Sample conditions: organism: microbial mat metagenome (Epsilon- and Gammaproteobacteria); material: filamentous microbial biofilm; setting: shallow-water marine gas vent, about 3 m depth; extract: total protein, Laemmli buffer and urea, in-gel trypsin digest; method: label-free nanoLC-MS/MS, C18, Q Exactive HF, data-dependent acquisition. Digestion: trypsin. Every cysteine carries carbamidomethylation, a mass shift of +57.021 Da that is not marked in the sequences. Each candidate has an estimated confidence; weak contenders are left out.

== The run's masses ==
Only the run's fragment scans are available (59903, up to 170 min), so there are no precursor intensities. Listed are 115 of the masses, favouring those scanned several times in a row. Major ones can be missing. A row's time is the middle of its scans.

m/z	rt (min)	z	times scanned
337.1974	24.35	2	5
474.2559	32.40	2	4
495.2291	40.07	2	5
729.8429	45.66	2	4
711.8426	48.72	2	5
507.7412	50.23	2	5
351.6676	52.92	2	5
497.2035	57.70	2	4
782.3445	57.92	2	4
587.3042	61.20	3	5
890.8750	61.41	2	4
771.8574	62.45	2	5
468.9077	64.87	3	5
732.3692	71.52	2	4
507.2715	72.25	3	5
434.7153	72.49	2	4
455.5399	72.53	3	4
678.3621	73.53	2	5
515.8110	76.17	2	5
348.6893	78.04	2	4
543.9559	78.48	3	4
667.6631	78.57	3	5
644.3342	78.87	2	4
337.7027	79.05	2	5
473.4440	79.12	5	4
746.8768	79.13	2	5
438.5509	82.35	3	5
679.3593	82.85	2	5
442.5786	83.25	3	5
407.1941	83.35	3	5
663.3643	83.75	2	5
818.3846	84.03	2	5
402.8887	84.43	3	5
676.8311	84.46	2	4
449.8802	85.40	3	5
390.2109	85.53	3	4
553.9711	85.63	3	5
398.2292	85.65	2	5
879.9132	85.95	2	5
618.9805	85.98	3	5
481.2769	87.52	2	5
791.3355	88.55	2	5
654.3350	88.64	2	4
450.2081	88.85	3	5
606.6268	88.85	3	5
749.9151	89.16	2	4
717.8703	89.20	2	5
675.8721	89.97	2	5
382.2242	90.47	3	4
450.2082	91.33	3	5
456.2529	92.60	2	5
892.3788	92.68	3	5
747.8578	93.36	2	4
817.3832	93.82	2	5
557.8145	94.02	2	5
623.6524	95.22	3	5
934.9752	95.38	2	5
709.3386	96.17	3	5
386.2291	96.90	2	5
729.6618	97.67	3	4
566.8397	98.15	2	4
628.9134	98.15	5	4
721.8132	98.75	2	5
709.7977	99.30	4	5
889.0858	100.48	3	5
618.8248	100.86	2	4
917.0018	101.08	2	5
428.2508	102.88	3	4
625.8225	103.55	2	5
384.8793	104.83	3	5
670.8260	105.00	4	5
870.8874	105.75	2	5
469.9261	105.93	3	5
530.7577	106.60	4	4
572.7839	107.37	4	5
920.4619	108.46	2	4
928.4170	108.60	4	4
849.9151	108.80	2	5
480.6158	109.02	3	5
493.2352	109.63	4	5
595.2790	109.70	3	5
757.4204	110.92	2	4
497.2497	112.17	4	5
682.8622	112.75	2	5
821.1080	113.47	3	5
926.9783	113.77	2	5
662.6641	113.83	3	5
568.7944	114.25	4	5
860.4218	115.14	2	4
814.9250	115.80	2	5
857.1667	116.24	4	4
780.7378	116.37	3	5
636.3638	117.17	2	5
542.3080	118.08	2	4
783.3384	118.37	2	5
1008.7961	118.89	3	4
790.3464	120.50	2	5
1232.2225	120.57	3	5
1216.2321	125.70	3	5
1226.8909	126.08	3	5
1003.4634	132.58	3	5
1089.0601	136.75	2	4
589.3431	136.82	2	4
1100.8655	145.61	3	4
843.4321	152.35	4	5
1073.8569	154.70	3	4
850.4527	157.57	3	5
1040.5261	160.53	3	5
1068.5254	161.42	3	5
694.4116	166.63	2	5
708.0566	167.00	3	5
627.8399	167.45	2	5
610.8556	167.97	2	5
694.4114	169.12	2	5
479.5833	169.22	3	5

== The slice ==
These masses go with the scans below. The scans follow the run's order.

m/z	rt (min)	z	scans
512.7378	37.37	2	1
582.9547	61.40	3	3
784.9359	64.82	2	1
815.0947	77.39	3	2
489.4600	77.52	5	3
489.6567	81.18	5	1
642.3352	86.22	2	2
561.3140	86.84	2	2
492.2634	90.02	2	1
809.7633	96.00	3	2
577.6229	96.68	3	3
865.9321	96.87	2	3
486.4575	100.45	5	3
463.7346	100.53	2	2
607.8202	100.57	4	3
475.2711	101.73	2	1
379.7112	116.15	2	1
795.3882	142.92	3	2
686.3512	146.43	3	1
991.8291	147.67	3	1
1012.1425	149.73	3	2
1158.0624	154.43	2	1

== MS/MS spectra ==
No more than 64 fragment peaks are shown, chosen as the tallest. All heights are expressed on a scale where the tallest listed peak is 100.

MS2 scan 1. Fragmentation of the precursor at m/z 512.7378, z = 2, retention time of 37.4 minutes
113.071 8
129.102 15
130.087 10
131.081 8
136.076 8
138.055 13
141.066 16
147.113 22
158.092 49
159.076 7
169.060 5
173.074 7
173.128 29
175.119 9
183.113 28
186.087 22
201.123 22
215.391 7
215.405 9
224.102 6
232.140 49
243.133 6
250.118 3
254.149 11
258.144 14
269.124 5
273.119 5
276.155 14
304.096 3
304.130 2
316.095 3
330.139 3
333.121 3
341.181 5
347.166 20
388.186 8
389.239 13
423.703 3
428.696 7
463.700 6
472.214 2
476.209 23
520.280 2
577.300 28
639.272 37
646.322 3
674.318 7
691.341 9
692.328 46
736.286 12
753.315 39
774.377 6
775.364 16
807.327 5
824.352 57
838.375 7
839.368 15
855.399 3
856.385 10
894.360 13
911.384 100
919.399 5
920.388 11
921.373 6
Candidate sequences:
1) ISANYEDGR, 99%
Assigned peaks: 131.081 int. SA-CO, 136.076 imm(Y), 141.066 int. SA-H2O, 158.092 y1-NH3+, 159.076 int. SA, 173.128 a2+, 175.119 y1+, 183.113 b2-H2O+, 186.087 int. AN, 201.123 b2+, 232.140 y2+, 254.149 b3-H2O+, 273.119 int. SAN, 330.139 y3-NH3+, 347.166 y3+, 476.209 y4+, 639.272 y5+, 736.286 y6-NH3+, 753.315 y6+, 807.327 y7-NH3+, 824.352 y7+, 894.360 y8-NH3+, 911.384 y8+

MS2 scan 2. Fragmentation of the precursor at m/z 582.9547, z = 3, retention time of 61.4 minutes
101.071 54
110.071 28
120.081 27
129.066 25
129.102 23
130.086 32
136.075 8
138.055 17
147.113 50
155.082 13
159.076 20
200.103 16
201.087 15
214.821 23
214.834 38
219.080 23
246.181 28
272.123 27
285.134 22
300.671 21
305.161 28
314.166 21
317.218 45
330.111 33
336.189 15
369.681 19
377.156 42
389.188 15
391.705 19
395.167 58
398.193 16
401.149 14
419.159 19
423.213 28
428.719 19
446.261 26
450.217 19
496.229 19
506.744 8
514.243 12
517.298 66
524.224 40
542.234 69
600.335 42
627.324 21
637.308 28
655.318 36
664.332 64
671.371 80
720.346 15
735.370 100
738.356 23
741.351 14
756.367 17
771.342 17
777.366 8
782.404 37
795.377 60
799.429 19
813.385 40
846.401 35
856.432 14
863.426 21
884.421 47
Candidate sequences:
1) EQHFITGAQAM[+15.9949]AEAVK, 99%
Assigned peaks: 101.071 imm(Q), 110.071 imm(H), 120.081 imm(F), 129.066 int. GA, 129.102 y1-H2O+, 130.086 y1-NH3+, 147.113 y1+, 159.076 int. TG, 200.103 int. AQ, 201.087 int. AE, 219.080 int. AM[+15.9949], 246.181 y2+, 272.123 int. AEA, 285.134 int. HF, 317.218 y3+, 369.681 b6-H2O++, 377.156 b3-H2O+, 395.167 b3+, 398.193 b7-H2O++, 419.159 int. AM[+15.9949]AE, 423.213 y8-H2O++, 446.261 y4+, 506.744 b9++, 514.243 a4+, 517.298 y5+, 524.224 b4-H2O+, 542.234 b4+, 600.335 y6-CH4SO+, 627.324 a5+, 637.308 b5-H2O+, 655.318 b5+, 664.332 y6+, 671.371 y7-CH4SO+, 735.370 y7+, 738.356 b6-H2O+, 756.367 b6+, 795.377 b7-H2O+, 799.429 y8-CH4SO+, 813.385 b7+, 846.401 y8-NH3+, 856.432 a8+, 863.426 y8+, 884.421 b8+

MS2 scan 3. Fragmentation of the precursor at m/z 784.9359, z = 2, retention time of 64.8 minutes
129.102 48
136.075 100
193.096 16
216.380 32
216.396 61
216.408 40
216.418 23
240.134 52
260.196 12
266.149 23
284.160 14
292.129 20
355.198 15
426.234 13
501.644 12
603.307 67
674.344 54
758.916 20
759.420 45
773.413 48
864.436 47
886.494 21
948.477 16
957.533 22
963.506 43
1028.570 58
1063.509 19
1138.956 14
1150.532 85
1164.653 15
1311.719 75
Candidate sequences:
1) EKPSVAAIVAPTSGNK, 99%
Assigned peaks: 129.102 y1-H2O+, 240.134 b2-H2O+, 266.149 int. PSV-H2O, 284.160 int. PSV, 355.198 b3+, 426.234 int. PSVAA, 603.307 y6+, 674.344 y7+, 773.413 y8+, 886.494 y9+, 957.533 y10+, 1028.570 y11+, 1164.653 b12+, 1311.719 y14+

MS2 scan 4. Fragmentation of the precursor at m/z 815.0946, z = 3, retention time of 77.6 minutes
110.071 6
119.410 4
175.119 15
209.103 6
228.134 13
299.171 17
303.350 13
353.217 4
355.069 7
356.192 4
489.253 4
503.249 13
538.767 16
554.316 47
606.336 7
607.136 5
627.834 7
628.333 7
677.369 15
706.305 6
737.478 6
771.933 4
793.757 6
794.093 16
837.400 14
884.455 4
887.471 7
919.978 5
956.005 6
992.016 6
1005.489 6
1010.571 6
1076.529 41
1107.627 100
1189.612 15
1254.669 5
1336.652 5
Candidate sequences:
1) INAVAHACPAALM[+15.9949]PGSEHLALKR, 99%
Assigned peaks: 110.071 imm(H), 175.119 y1+, 209.103 int. AH, 228.134 b2+, 299.171 b3+, 353.217 int. PAAL, 356.192 int. NAVA, 503.249 b10++, 538.767 b11++, 554.316 y10++, 606.336 b6+, 627.834 y11++, 628.333 y11++ isotope, 677.369 b7+, 737.478 y6+, 793.757 prec-CH4SO+++, 794.093 prec-CH4SO+++ isotope, 837.400 b8+, 1005.489 b10+, 1010.571 y9+, 1076.529 b11+, 1107.627 y10+, 1189.612 b12+, 1254.669 y11+, 1336.652 b13+

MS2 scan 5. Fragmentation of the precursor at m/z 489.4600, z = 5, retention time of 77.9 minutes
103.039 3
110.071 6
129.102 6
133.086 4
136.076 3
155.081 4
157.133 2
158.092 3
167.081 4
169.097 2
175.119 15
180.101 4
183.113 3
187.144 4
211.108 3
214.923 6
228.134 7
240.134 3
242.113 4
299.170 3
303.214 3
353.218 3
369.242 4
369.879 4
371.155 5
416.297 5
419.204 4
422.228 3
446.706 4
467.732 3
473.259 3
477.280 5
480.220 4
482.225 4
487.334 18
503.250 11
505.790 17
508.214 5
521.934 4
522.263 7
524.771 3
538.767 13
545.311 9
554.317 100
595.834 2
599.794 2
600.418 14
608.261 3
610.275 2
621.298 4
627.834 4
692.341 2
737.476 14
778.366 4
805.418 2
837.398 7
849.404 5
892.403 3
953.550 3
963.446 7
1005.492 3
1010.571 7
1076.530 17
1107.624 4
The same neutral mass as scan 4, at another charge and at about the same time. The peaks in common include that scan's b11+, b11++, y1+, y6+, y9+, y10+, y10++ and y11++.
Candidate sequences:
1) INAVAHACPAALM[+15.9949]PGSEHLALKR, 99%
Assigned peaks: 110.071 imm(H), 155.081 int. PG, 158.092 y1-NH3+, 169.097 int. PA, 175.119 y1+, 211.108 b2-NH3+, 228.134 b2+, 240.134 int. PAA, 242.113 int. PGS, 299.170 b3+, 303.214 y2+, 353.218 int. PAAL, 369.242 y6++, 369.879 y10+++, 371.155 int. PGSE, 416.297 y3+, 419.204 b8++, 467.732 b9++, 477.280 y8++, 487.334 y4+, 503.250 b10++, 505.790 y9++, 508.214 int. PGSEH, 538.767 b11++, 545.311 y10-H2O++, 554.317 y10++, 595.834 y11-CH4SO++, 600.418 y5+, 621.298 int. PGSEHL, 627.834 y11++, 737.476 y6+, 837.398 b8+, 953.550 y8+, 1005.492 b10+, 1010.571 y9+, 1076.530 b11+, 1107.624 y10+

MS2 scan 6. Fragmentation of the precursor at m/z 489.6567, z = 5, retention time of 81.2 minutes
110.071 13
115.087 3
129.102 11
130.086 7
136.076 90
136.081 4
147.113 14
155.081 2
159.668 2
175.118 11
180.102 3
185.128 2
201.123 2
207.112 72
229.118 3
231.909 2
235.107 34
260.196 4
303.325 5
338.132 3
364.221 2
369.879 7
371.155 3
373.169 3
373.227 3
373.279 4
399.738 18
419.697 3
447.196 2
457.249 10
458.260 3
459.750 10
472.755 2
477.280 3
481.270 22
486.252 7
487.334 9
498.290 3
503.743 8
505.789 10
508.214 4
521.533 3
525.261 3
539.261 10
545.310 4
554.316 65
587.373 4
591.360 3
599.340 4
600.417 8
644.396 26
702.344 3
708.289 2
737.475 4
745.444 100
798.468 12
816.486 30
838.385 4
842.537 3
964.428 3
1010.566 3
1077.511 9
Relative to scan 5, the neutral mass is about 0.98 Da heavier. Recurring here: scan 5's y4+, y5+, y6+, y8++, y9+, y9++, y10++ and y10+++. Shifted by that mass, divided by the ion's charge: that scan's b2+ to 229.118, b8+ to 838.385, b8++ to 419.697, b10++ to 503.743, b11+ to 1077.511.
Candidate sequences:
1) IN[+0.9840]AVAHACPAALM[+15.9949]PGSEHLALKR, 98%
Assigned peaks: 110.071 imm(H), 175.118 y1+, 201.123 a2+, 229.118 b2+, 369.879 y10+++, 371.155 int. PGSE, 419.697 b8++, 477.280 y8++, 486.252 prec-NH3^5, 487.334 y4+, 503.743 b10++, 505.789 y9++, 508.214 int. PGSEH, 539.261 b11++, 545.310 y10-H2O++, 554.316 y10++, 600.417 y5+, 737.475 y6+, 838.385 b8+, 1010.566 y9+, 1077.511 b11+

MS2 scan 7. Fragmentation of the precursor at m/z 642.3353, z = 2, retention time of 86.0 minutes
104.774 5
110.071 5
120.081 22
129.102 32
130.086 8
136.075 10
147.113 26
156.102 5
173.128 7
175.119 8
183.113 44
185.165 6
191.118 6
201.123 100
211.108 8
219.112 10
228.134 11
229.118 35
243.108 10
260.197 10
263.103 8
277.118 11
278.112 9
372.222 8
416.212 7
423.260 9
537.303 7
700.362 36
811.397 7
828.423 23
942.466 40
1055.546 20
Candidate sequences:
1) EVLNQYNYLK, 99%
Assigned peaks: 129.102 y1-H2O+, 130.086 y1-NH3+, 136.075 imm(Y), 147.113 y1+, 201.123 a2+, 211.108 b2-H2O+, 228.134 int. LN, 229.118 b2+, 243.108 int. NQ, 260.197 y2+, 278.112 int. YN, 423.260 y3+, 537.303 y4+, 700.362 y5+, 811.397 y6-NH3+, 828.423 y6+, 942.466 y7+, 1055.546 y8+

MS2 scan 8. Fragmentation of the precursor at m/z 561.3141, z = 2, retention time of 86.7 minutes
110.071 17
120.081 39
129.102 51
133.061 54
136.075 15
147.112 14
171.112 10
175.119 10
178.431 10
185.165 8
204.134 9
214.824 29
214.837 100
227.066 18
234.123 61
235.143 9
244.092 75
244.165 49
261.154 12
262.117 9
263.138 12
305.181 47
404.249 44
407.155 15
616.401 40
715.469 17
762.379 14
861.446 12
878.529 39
Candidate sequences:
1) DQYVLVVTGK, 99%
Assigned peaks: 129.102 y1-H2O+, 136.075 imm(Y), 147.112 y1+, 204.134 y2+, 227.066 b2-NH3+, 244.092 b2+, 305.181 y3+, 404.249 y4+, 407.155 b3+, 616.401 y6+, 715.469 y7+, 878.529 y8+

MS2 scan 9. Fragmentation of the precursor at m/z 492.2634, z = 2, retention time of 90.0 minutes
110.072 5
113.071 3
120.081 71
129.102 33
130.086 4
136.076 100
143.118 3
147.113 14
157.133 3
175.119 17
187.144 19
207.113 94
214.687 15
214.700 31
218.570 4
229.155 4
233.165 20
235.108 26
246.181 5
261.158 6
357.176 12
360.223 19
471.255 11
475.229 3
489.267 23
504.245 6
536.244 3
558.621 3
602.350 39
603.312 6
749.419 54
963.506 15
Candidate sequences:
1) AYFLENVK, 99%
Assigned peaks: 120.081 imm(F), 129.102 y1-H2O+, 130.086 y1-NH3+, 136.076 imm(Y), 147.113 y1+, 207.113 a2+, 229.155 y2-NH3+, 233.165 int. FL-CO, 235.108 b2+, 246.181 y2+, 261.158 int. FL, 357.176 int. LEN, 360.223 y3+, 471.255 y4-H2O+, 489.267 y4+, 504.245 int. FLEN, 602.350 y5+, 749.419 y6+

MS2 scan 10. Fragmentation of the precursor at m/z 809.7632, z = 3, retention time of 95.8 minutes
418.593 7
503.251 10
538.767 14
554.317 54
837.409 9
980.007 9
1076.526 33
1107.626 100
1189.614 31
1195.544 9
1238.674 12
Against scan 4, the neutral mass is about 15.99 Da lighter. Recurring here: that scan's b8+, b10++, b11+, b11++, b12+, y10+ and y10++. Shifted by that mass: that scan's y11+ to 1238.674.
Candidate sequences:
1) INAVAHACPAALMPGSEHLALKR, 90%
Assigned peaks: 503.251 b10++, 538.767 b11++, 554.317 y10++, 837.409 b8+, 980.007 y18++, 1076.526 b11+, 1107.626 y10+, 1189.614 b12+, 1238.674 y11+

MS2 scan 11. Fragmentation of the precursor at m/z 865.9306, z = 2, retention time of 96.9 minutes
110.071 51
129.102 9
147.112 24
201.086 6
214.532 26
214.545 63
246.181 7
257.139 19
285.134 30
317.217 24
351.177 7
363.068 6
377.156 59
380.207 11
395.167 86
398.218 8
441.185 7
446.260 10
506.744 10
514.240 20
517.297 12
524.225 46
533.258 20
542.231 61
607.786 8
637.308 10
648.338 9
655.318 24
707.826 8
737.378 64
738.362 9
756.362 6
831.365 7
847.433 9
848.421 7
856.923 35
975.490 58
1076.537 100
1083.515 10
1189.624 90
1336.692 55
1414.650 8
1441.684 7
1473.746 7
Against scan 2, the neutral mass is about 16.00 Da lighter. Recurring here: scan 2's b5+, b6+, b9++, y1+, y2+, y3+, y4+ and y5+. Moved by the same mass: that scan's y6+ to 648.338, y8+ to 847.433.
Candidate sequences:
1) EQHFITGAQAMAEAVK, 99%
Assigned peaks: 110.071 imm(H), 129.102 y1-H2O+, 147.112 y1+, 201.086 int. AE, 246.181 y2+, 257.139 int. HF-CO, 285.134 int. HF, 317.217 y3+, 377.156 b3-H2O+, 395.167 b3+, 398.218 int. HFI, 446.260 y4+, 506.744 b9++, 514.240 a4+, 517.297 y5+, 524.225 b4-H2O+, 533.258 b10-H2O++, 542.231 b4+, 607.786 b11++, 637.308 b5-H2O+, 648.338 y6+, 655.318 b5+, 707.826 b13++, 737.378 y14++, 738.362 b6-H2O+, 756.362 b6+, 847.433 y8+, 856.923 prec-H2O++, 975.490 y10+, 1076.537 y11+, 1083.515 b10+, 1189.624 y12+, 1336.692 y13+, 1414.650 b13+, 1473.746 y14+

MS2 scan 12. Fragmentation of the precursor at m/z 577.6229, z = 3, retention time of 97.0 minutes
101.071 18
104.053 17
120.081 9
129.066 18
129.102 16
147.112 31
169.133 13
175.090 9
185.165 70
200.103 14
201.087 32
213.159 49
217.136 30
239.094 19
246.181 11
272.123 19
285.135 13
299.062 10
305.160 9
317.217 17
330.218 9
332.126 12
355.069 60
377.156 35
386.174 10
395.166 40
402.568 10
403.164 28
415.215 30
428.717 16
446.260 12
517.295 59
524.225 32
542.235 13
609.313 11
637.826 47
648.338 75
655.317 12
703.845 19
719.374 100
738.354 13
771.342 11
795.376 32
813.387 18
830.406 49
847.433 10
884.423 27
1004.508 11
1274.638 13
Same neutral mass as scan 11, in a different charge state and at about the same time. The peaks in common include scan 11's b5+, y1+, y2+, y3+, y4+, y5+, y6+ and y8+.
Candidate sequences:
1) EQHFITGAQAMAEAVK, 99%
Assigned peaks: 101.071 imm(Q), 104.053 imm(M), 120.081 imm(F), 129.066 int. GA, 129.102 y1-H2O+, 147.112 y1+, 200.103 int. AQ, 201.087 int. AE, 246.181 y2+, 272.123 int. AEA, 285.135 int. HF, 317.217 y3+, 332.126 int. MAE, 377.156 b3-H2O+, 395.166 b3+, 403.164 int. AMAE, 415.215 y8-H2O++, 446.260 y4+, 517.295 y5+, 524.225 b4-H2O+, 542.235 b4+, 648.338 y6+, 655.317 b5+, 719.374 y7+, 738.354 b6-H2O+, 795.376 b7-H2O+, 813.387 b7+, 830.406 y8-NH3+, 847.433 y8+, 884.423 b8+

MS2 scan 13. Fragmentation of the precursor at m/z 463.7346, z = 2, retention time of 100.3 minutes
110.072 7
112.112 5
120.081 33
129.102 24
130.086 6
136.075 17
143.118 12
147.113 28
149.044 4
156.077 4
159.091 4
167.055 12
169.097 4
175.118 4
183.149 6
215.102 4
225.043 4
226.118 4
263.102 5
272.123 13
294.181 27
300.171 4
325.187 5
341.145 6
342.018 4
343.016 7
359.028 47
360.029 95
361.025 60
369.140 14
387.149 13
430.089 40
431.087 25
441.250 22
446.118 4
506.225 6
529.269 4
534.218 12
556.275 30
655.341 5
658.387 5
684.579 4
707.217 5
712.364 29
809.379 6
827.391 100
Candidate sequences:
1) VN[+0.9840]GVDFFK, 99%
Assigned peaks: 120.081 imm(F), 129.102 y1-H2O+, 130.086 y1-NH3+, 147.113 y1+, 215.102 b2+, 272.123 b3+, 294.181 y2+, 387.149 int. N[+0.9840]GVD, 441.250 y3+, 556.275 y4+, 655.341 y5+, 712.364 y6+, 809.379 y7-H2O+, 827.391 y7+

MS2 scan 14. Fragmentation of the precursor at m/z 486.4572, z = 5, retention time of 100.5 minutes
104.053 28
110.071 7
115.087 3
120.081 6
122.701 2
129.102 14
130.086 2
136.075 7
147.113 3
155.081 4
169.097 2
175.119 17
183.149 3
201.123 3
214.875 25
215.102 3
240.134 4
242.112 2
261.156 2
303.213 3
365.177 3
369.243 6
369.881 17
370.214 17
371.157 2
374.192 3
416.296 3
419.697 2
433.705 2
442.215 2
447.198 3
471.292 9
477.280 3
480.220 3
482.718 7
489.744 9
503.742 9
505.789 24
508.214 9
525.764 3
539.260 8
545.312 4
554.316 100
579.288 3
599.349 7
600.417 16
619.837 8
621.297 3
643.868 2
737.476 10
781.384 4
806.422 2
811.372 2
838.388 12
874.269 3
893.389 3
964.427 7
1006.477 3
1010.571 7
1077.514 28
Relative to scan 10, the neutral mass is about 0.98 Da heavier. Shared peaks include scan 10's y10++. Moved by the same mass, divided by the ion's charge: scan 10's b8+ to 838.388, b10++ to 503.742, b11+ to 1077.514, b11++ to 539.260.
Candidate sequences:
1) IN[+0.9840]AVAHACPAALMPGSEHLALKR, 90%
Assigned peaks: 104.053 imm(M), 110.071 imm(H), 155.081 int. PG, 169.097 int. PA, 175.119 y1+, 201.123 a2+, 240.134 int. PAA, 242.112 int. PGS, 303.213 y2+, 369.243 y6++, 369.881 y10+++, 370.214 y10+++ isotope, 371.157 int. PGSE, 416.296 y3+, 419.697 b8++, 477.280 y8++, 503.742 b10++, 505.789 y9++, 508.214 int. PGSEH, 539.260 b11++, 545.312 y10-H2O++, 554.316 y10++, 600.417 y5+, 619.837 y11++, 621.297 int. PGSEHL, 737.476 y6+, 838.388 b8+, 1006.477 b10+, 1010.571 y9+, 1077.514 b11+

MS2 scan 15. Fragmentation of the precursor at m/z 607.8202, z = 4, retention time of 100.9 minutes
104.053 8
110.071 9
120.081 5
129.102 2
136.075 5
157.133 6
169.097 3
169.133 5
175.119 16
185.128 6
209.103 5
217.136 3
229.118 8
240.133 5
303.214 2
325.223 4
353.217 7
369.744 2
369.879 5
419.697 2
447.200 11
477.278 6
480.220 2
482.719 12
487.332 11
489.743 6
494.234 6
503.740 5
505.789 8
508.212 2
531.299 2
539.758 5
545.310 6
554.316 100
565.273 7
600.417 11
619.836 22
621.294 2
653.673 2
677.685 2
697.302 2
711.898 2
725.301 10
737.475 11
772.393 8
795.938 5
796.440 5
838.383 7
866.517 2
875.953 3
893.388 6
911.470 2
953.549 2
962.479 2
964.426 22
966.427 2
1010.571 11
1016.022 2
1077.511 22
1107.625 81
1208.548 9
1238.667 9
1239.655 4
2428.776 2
Same neutral mass as scan 14, at another charge and at about the same time. The peaks in common include scan 14's y5+, y6+, y8++, y9+, y9++, y10++, y10+++ and y11++.
Candidate sequences:
1) IN[+0.9840]AVAHACPAALMPGSEHLALKR, 98%
Assigned peaks: 104.053 imm(M), 110.071 imm(H), 157.133 int. AL-CO, 169.097 int. PA, 175.119 y1+, 185.128 int. AL, 209.103 int. AH, 229.118 b2+, 240.133 int. PAA, 303.214 y2+, 353.217 int. PAAL, 369.879 y10+++, 419.697 b8++, 477.278 y8++, 487.332 y4+, 503.740 b10++, 505.789 y9++, 508.212 int. PGSEH, 545.310 y10-H2O++, 554.316 y10++, 600.417 y5+, 619.836 y11++, 621.294 int. PGSEHL, 653.673 y18+++, 711.898 y13++, 737.475 y6+, 772.393 y22+++, 795.938 y15++, 796.440 y15++ isotope, 838.383 b8+, 866.517 y7+, 875.953 y16++, 911.470 y17++, 953.549 y8+, 1010.571 y9+, 1077.511 b11+, 1107.625 y10+, 1238.667 y11+

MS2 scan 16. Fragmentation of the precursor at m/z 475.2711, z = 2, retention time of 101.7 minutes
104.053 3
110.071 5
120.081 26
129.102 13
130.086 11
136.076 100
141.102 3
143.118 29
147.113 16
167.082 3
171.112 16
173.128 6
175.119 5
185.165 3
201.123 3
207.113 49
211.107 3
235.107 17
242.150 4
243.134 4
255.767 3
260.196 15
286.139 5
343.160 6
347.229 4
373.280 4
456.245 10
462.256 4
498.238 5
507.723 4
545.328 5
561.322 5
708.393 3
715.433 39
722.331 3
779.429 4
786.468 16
Candidate sequences:
1) GLAFVN[+0.9840]SLK, 99%
Assigned peaks: 120.081 imm(F), 129.102 y1-H2O+, 130.086 y1-NH3+, 143.118 a2+, 147.113 y1+, 171.112 b2+, 242.150 b3+, 260.196 y2+, 347.229 y3+, 462.256 y4+, 561.322 y5+, 708.393 y6+, 779.429 y7+

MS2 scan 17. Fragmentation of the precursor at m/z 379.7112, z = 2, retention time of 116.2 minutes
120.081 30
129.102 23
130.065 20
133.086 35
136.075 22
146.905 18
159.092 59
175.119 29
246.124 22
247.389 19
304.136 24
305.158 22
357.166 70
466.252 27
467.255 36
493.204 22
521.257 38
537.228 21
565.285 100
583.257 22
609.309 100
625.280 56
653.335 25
Candidate sequences: unassigned

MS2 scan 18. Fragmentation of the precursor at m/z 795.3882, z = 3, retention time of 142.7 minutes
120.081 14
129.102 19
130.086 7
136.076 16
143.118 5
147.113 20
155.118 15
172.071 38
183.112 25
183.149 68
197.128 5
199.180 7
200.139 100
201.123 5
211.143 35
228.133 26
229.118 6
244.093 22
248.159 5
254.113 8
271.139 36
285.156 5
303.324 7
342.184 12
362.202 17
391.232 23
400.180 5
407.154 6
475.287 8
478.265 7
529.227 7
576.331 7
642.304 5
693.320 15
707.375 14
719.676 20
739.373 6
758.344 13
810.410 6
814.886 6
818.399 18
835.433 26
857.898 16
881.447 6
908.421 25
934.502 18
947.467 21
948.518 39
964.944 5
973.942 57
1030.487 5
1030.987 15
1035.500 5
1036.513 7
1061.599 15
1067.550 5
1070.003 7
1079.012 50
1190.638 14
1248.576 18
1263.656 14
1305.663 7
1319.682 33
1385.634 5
Candidate sequences:
1) NLPIMTSIEHWDHAFNSPFK, 50%
2) NLPIMTSLEHWDHAFNSPFK, 50%
Assigned peaks, taking the likeliest candidate: 120.081 imm(F), 129.102 y1-H2O+, 130.086 y1-NH3+, 147.113 y1+, 200.139 a2+, 228.133 b2+, 342.184 int. PIM, 391.232 y3+, 478.265 y4+, 693.320 y11++, 719.676 y18+++, 739.373 y6+, 810.410 y7+, 857.898 y14++, 908.421 y15++, 947.467 y8+, 964.944 y16-H2O++, 973.942 y16++, 1030.487 y17++, 1070.003 y18-H2O++, 1079.012 y18++, 1248.576 y10+, 1385.634 y11+

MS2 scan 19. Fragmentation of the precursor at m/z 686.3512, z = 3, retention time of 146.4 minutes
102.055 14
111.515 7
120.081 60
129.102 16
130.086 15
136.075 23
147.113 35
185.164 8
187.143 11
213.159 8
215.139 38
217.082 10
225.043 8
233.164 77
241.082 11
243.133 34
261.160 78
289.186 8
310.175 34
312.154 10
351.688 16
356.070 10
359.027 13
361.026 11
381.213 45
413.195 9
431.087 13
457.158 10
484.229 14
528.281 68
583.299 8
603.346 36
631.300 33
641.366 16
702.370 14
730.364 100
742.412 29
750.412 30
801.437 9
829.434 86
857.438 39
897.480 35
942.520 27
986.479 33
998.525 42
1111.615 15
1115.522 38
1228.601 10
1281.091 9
Candidate sequences: no reliable match

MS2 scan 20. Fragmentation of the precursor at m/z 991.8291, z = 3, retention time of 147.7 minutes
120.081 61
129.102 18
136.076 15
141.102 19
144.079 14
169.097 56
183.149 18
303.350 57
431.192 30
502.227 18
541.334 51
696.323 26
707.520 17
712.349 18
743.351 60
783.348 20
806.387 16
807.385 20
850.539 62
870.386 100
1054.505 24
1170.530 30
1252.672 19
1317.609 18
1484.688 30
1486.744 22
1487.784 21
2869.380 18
Candidate sequences:
1) KIDLAPLVESADFSPAFDALSSSVM[+15.9949]ESK as its M+3 isotope, 90%
Assigned peaks: 120.081 imm(F), 129.102 y1-H2O+, 141.102 int. AP-CO, 169.097 int. AP, 431.192 int. PAFD, 502.227 int. PAFDA, 541.334 b5+, 696.323 y6+, 783.348 y7+, 806.387 y8-CH4SO+, 807.385 y8-CH4SO+ isotope, 850.539 b8+, 870.386 y8+, 1054.505 y10+, 1252.672 b12+, 1484.688 y14+

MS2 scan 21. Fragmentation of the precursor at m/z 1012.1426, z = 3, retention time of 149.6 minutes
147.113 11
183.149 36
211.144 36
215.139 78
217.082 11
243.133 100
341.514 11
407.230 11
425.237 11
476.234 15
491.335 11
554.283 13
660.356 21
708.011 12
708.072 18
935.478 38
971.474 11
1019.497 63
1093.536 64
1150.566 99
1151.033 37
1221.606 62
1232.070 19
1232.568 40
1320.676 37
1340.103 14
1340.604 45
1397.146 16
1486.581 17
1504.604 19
Candidate sequences:
1) ELLSEYDFPGDDTPIVAGSAFQALEEAK with a sodium ion in place of a proton (+21.982 Da); the site is not settled, 40%
Assigned peaks: 147.113 y1+, 183.149 int. PI-CO, 211.144 int. PI, 215.139 a2+, 217.082 int. SE, 243.133 b2+, 425.237 b4-H2O+, 476.234 y4+, 554.283 b5-H2O+, 660.356 y6+, 935.478 y8+, 1019.497 y20++, 1093.536 y10+, 1150.566 y11+, 1221.606 y12+, 1232.070 y23++, 1232.568 y23++ isotope, 1320.676 y13+, 1340.103 y25++, 1340.604 y25++ isotope, 1486.581 b13-H2O+, 1504.604 b13+

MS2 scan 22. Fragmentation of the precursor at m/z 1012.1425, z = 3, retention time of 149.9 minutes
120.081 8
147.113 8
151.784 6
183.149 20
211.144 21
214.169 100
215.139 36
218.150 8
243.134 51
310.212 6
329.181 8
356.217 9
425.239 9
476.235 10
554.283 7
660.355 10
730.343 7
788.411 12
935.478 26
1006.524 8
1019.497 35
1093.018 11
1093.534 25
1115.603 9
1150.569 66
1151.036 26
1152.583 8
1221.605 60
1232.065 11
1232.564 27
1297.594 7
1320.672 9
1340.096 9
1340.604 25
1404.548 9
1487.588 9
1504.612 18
Candidate sequences:
1) ELLSEYDFPGDDTPIVAGSAFQALEEAK and a sodium ion in place of a proton (+21.982 Da), position not fixed by the fragments, 90%
Assigned peaks: 120.081 imm(F), 147.113 y1+, 183.149 int. PI-CO, 211.144 int. PI, 215.139 a2+, 218.150 y2+, 243.134 b2+, 310.212 int. PIV, 329.181 y3-H2O+, 356.217 b3+, 425.239 b4-H2O+, 476.235 y4+, 554.283 b5-H2O+, 660.355 y6+, 788.411 y7+, 935.478 y8+, 1006.524 y9+, 1019.497 y20++, 1093.018 y21++, 1093.534 y10+, 1150.569 y11+, 1221.605 y12+, 1232.065 y23++, 1232.564 y23++ isotope, 1320.672 y13+, 1340.096 y25++, 1340.604 y25++ isotope, 1504.612 b13+

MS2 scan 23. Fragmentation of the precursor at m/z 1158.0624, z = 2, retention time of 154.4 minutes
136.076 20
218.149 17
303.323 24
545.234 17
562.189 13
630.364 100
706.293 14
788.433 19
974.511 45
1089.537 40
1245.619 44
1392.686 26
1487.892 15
Candidate sequences:
1) QVYGNFDVFGVDWGTPMALAK, 90%
Assigned peaks: 136.076 imm(Y), 218.149 y2+, 545.234 b5-NH3+, 630.364 y6+, 788.433 y8+, 974.511 y9+, 1089.537 y10+, 1245.619 y12+, 1392.686 y13+

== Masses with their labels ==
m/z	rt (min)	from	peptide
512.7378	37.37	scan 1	ISANYEDGR
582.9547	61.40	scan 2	EQHFITGAQAM[+15.9949]AEAVK
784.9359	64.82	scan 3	EKPSVAAIVAPTSGNK
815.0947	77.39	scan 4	INAVAHACPAALM[+15.9949]PGSEHLALKR
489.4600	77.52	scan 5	INAVAHACPAALM[+15.9949]PGSEHLALKR
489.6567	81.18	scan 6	IN[+0.9840]AVAHACPAALM[+15.9949]PGSEHLALKR
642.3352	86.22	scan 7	EVLNQYNYLK
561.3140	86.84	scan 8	DQYVLVVTGK
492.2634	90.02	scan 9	AYFLENVK
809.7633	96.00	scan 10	INAVAHACPAALMPGSEHLALKR
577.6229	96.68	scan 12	EQHFITGAQAMAEAVK
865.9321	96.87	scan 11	EQHFITGAQAMAEAVK
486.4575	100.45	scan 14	IN[+0.9840]AVAHACPAALMPGSEHLALKR
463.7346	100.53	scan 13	VN[+0.9840]GVDFFK
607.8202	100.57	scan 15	IN[+0.9840]AVAHACPAALMPGSEHLALKR
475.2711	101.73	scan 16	GLAFVN[+0.9840]SLK
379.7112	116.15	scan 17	unknown
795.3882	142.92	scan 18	NLPIMTSIEHWDHAFNSPFK (I or L uncertain)
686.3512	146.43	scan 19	unknown
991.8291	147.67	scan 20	KIDLAPLVESADFSPAFDALSSSVM[+15.9949]ESK as its M+3 isotope
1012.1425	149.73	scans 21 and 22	ELLSEYDFPGDDTPIVAGSAFQALEEAK and a sodium ion in place of a proton (+21.982 Da), position not fixed by the fragments
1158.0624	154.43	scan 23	QVYGNFDVFGVDWGTPMALAK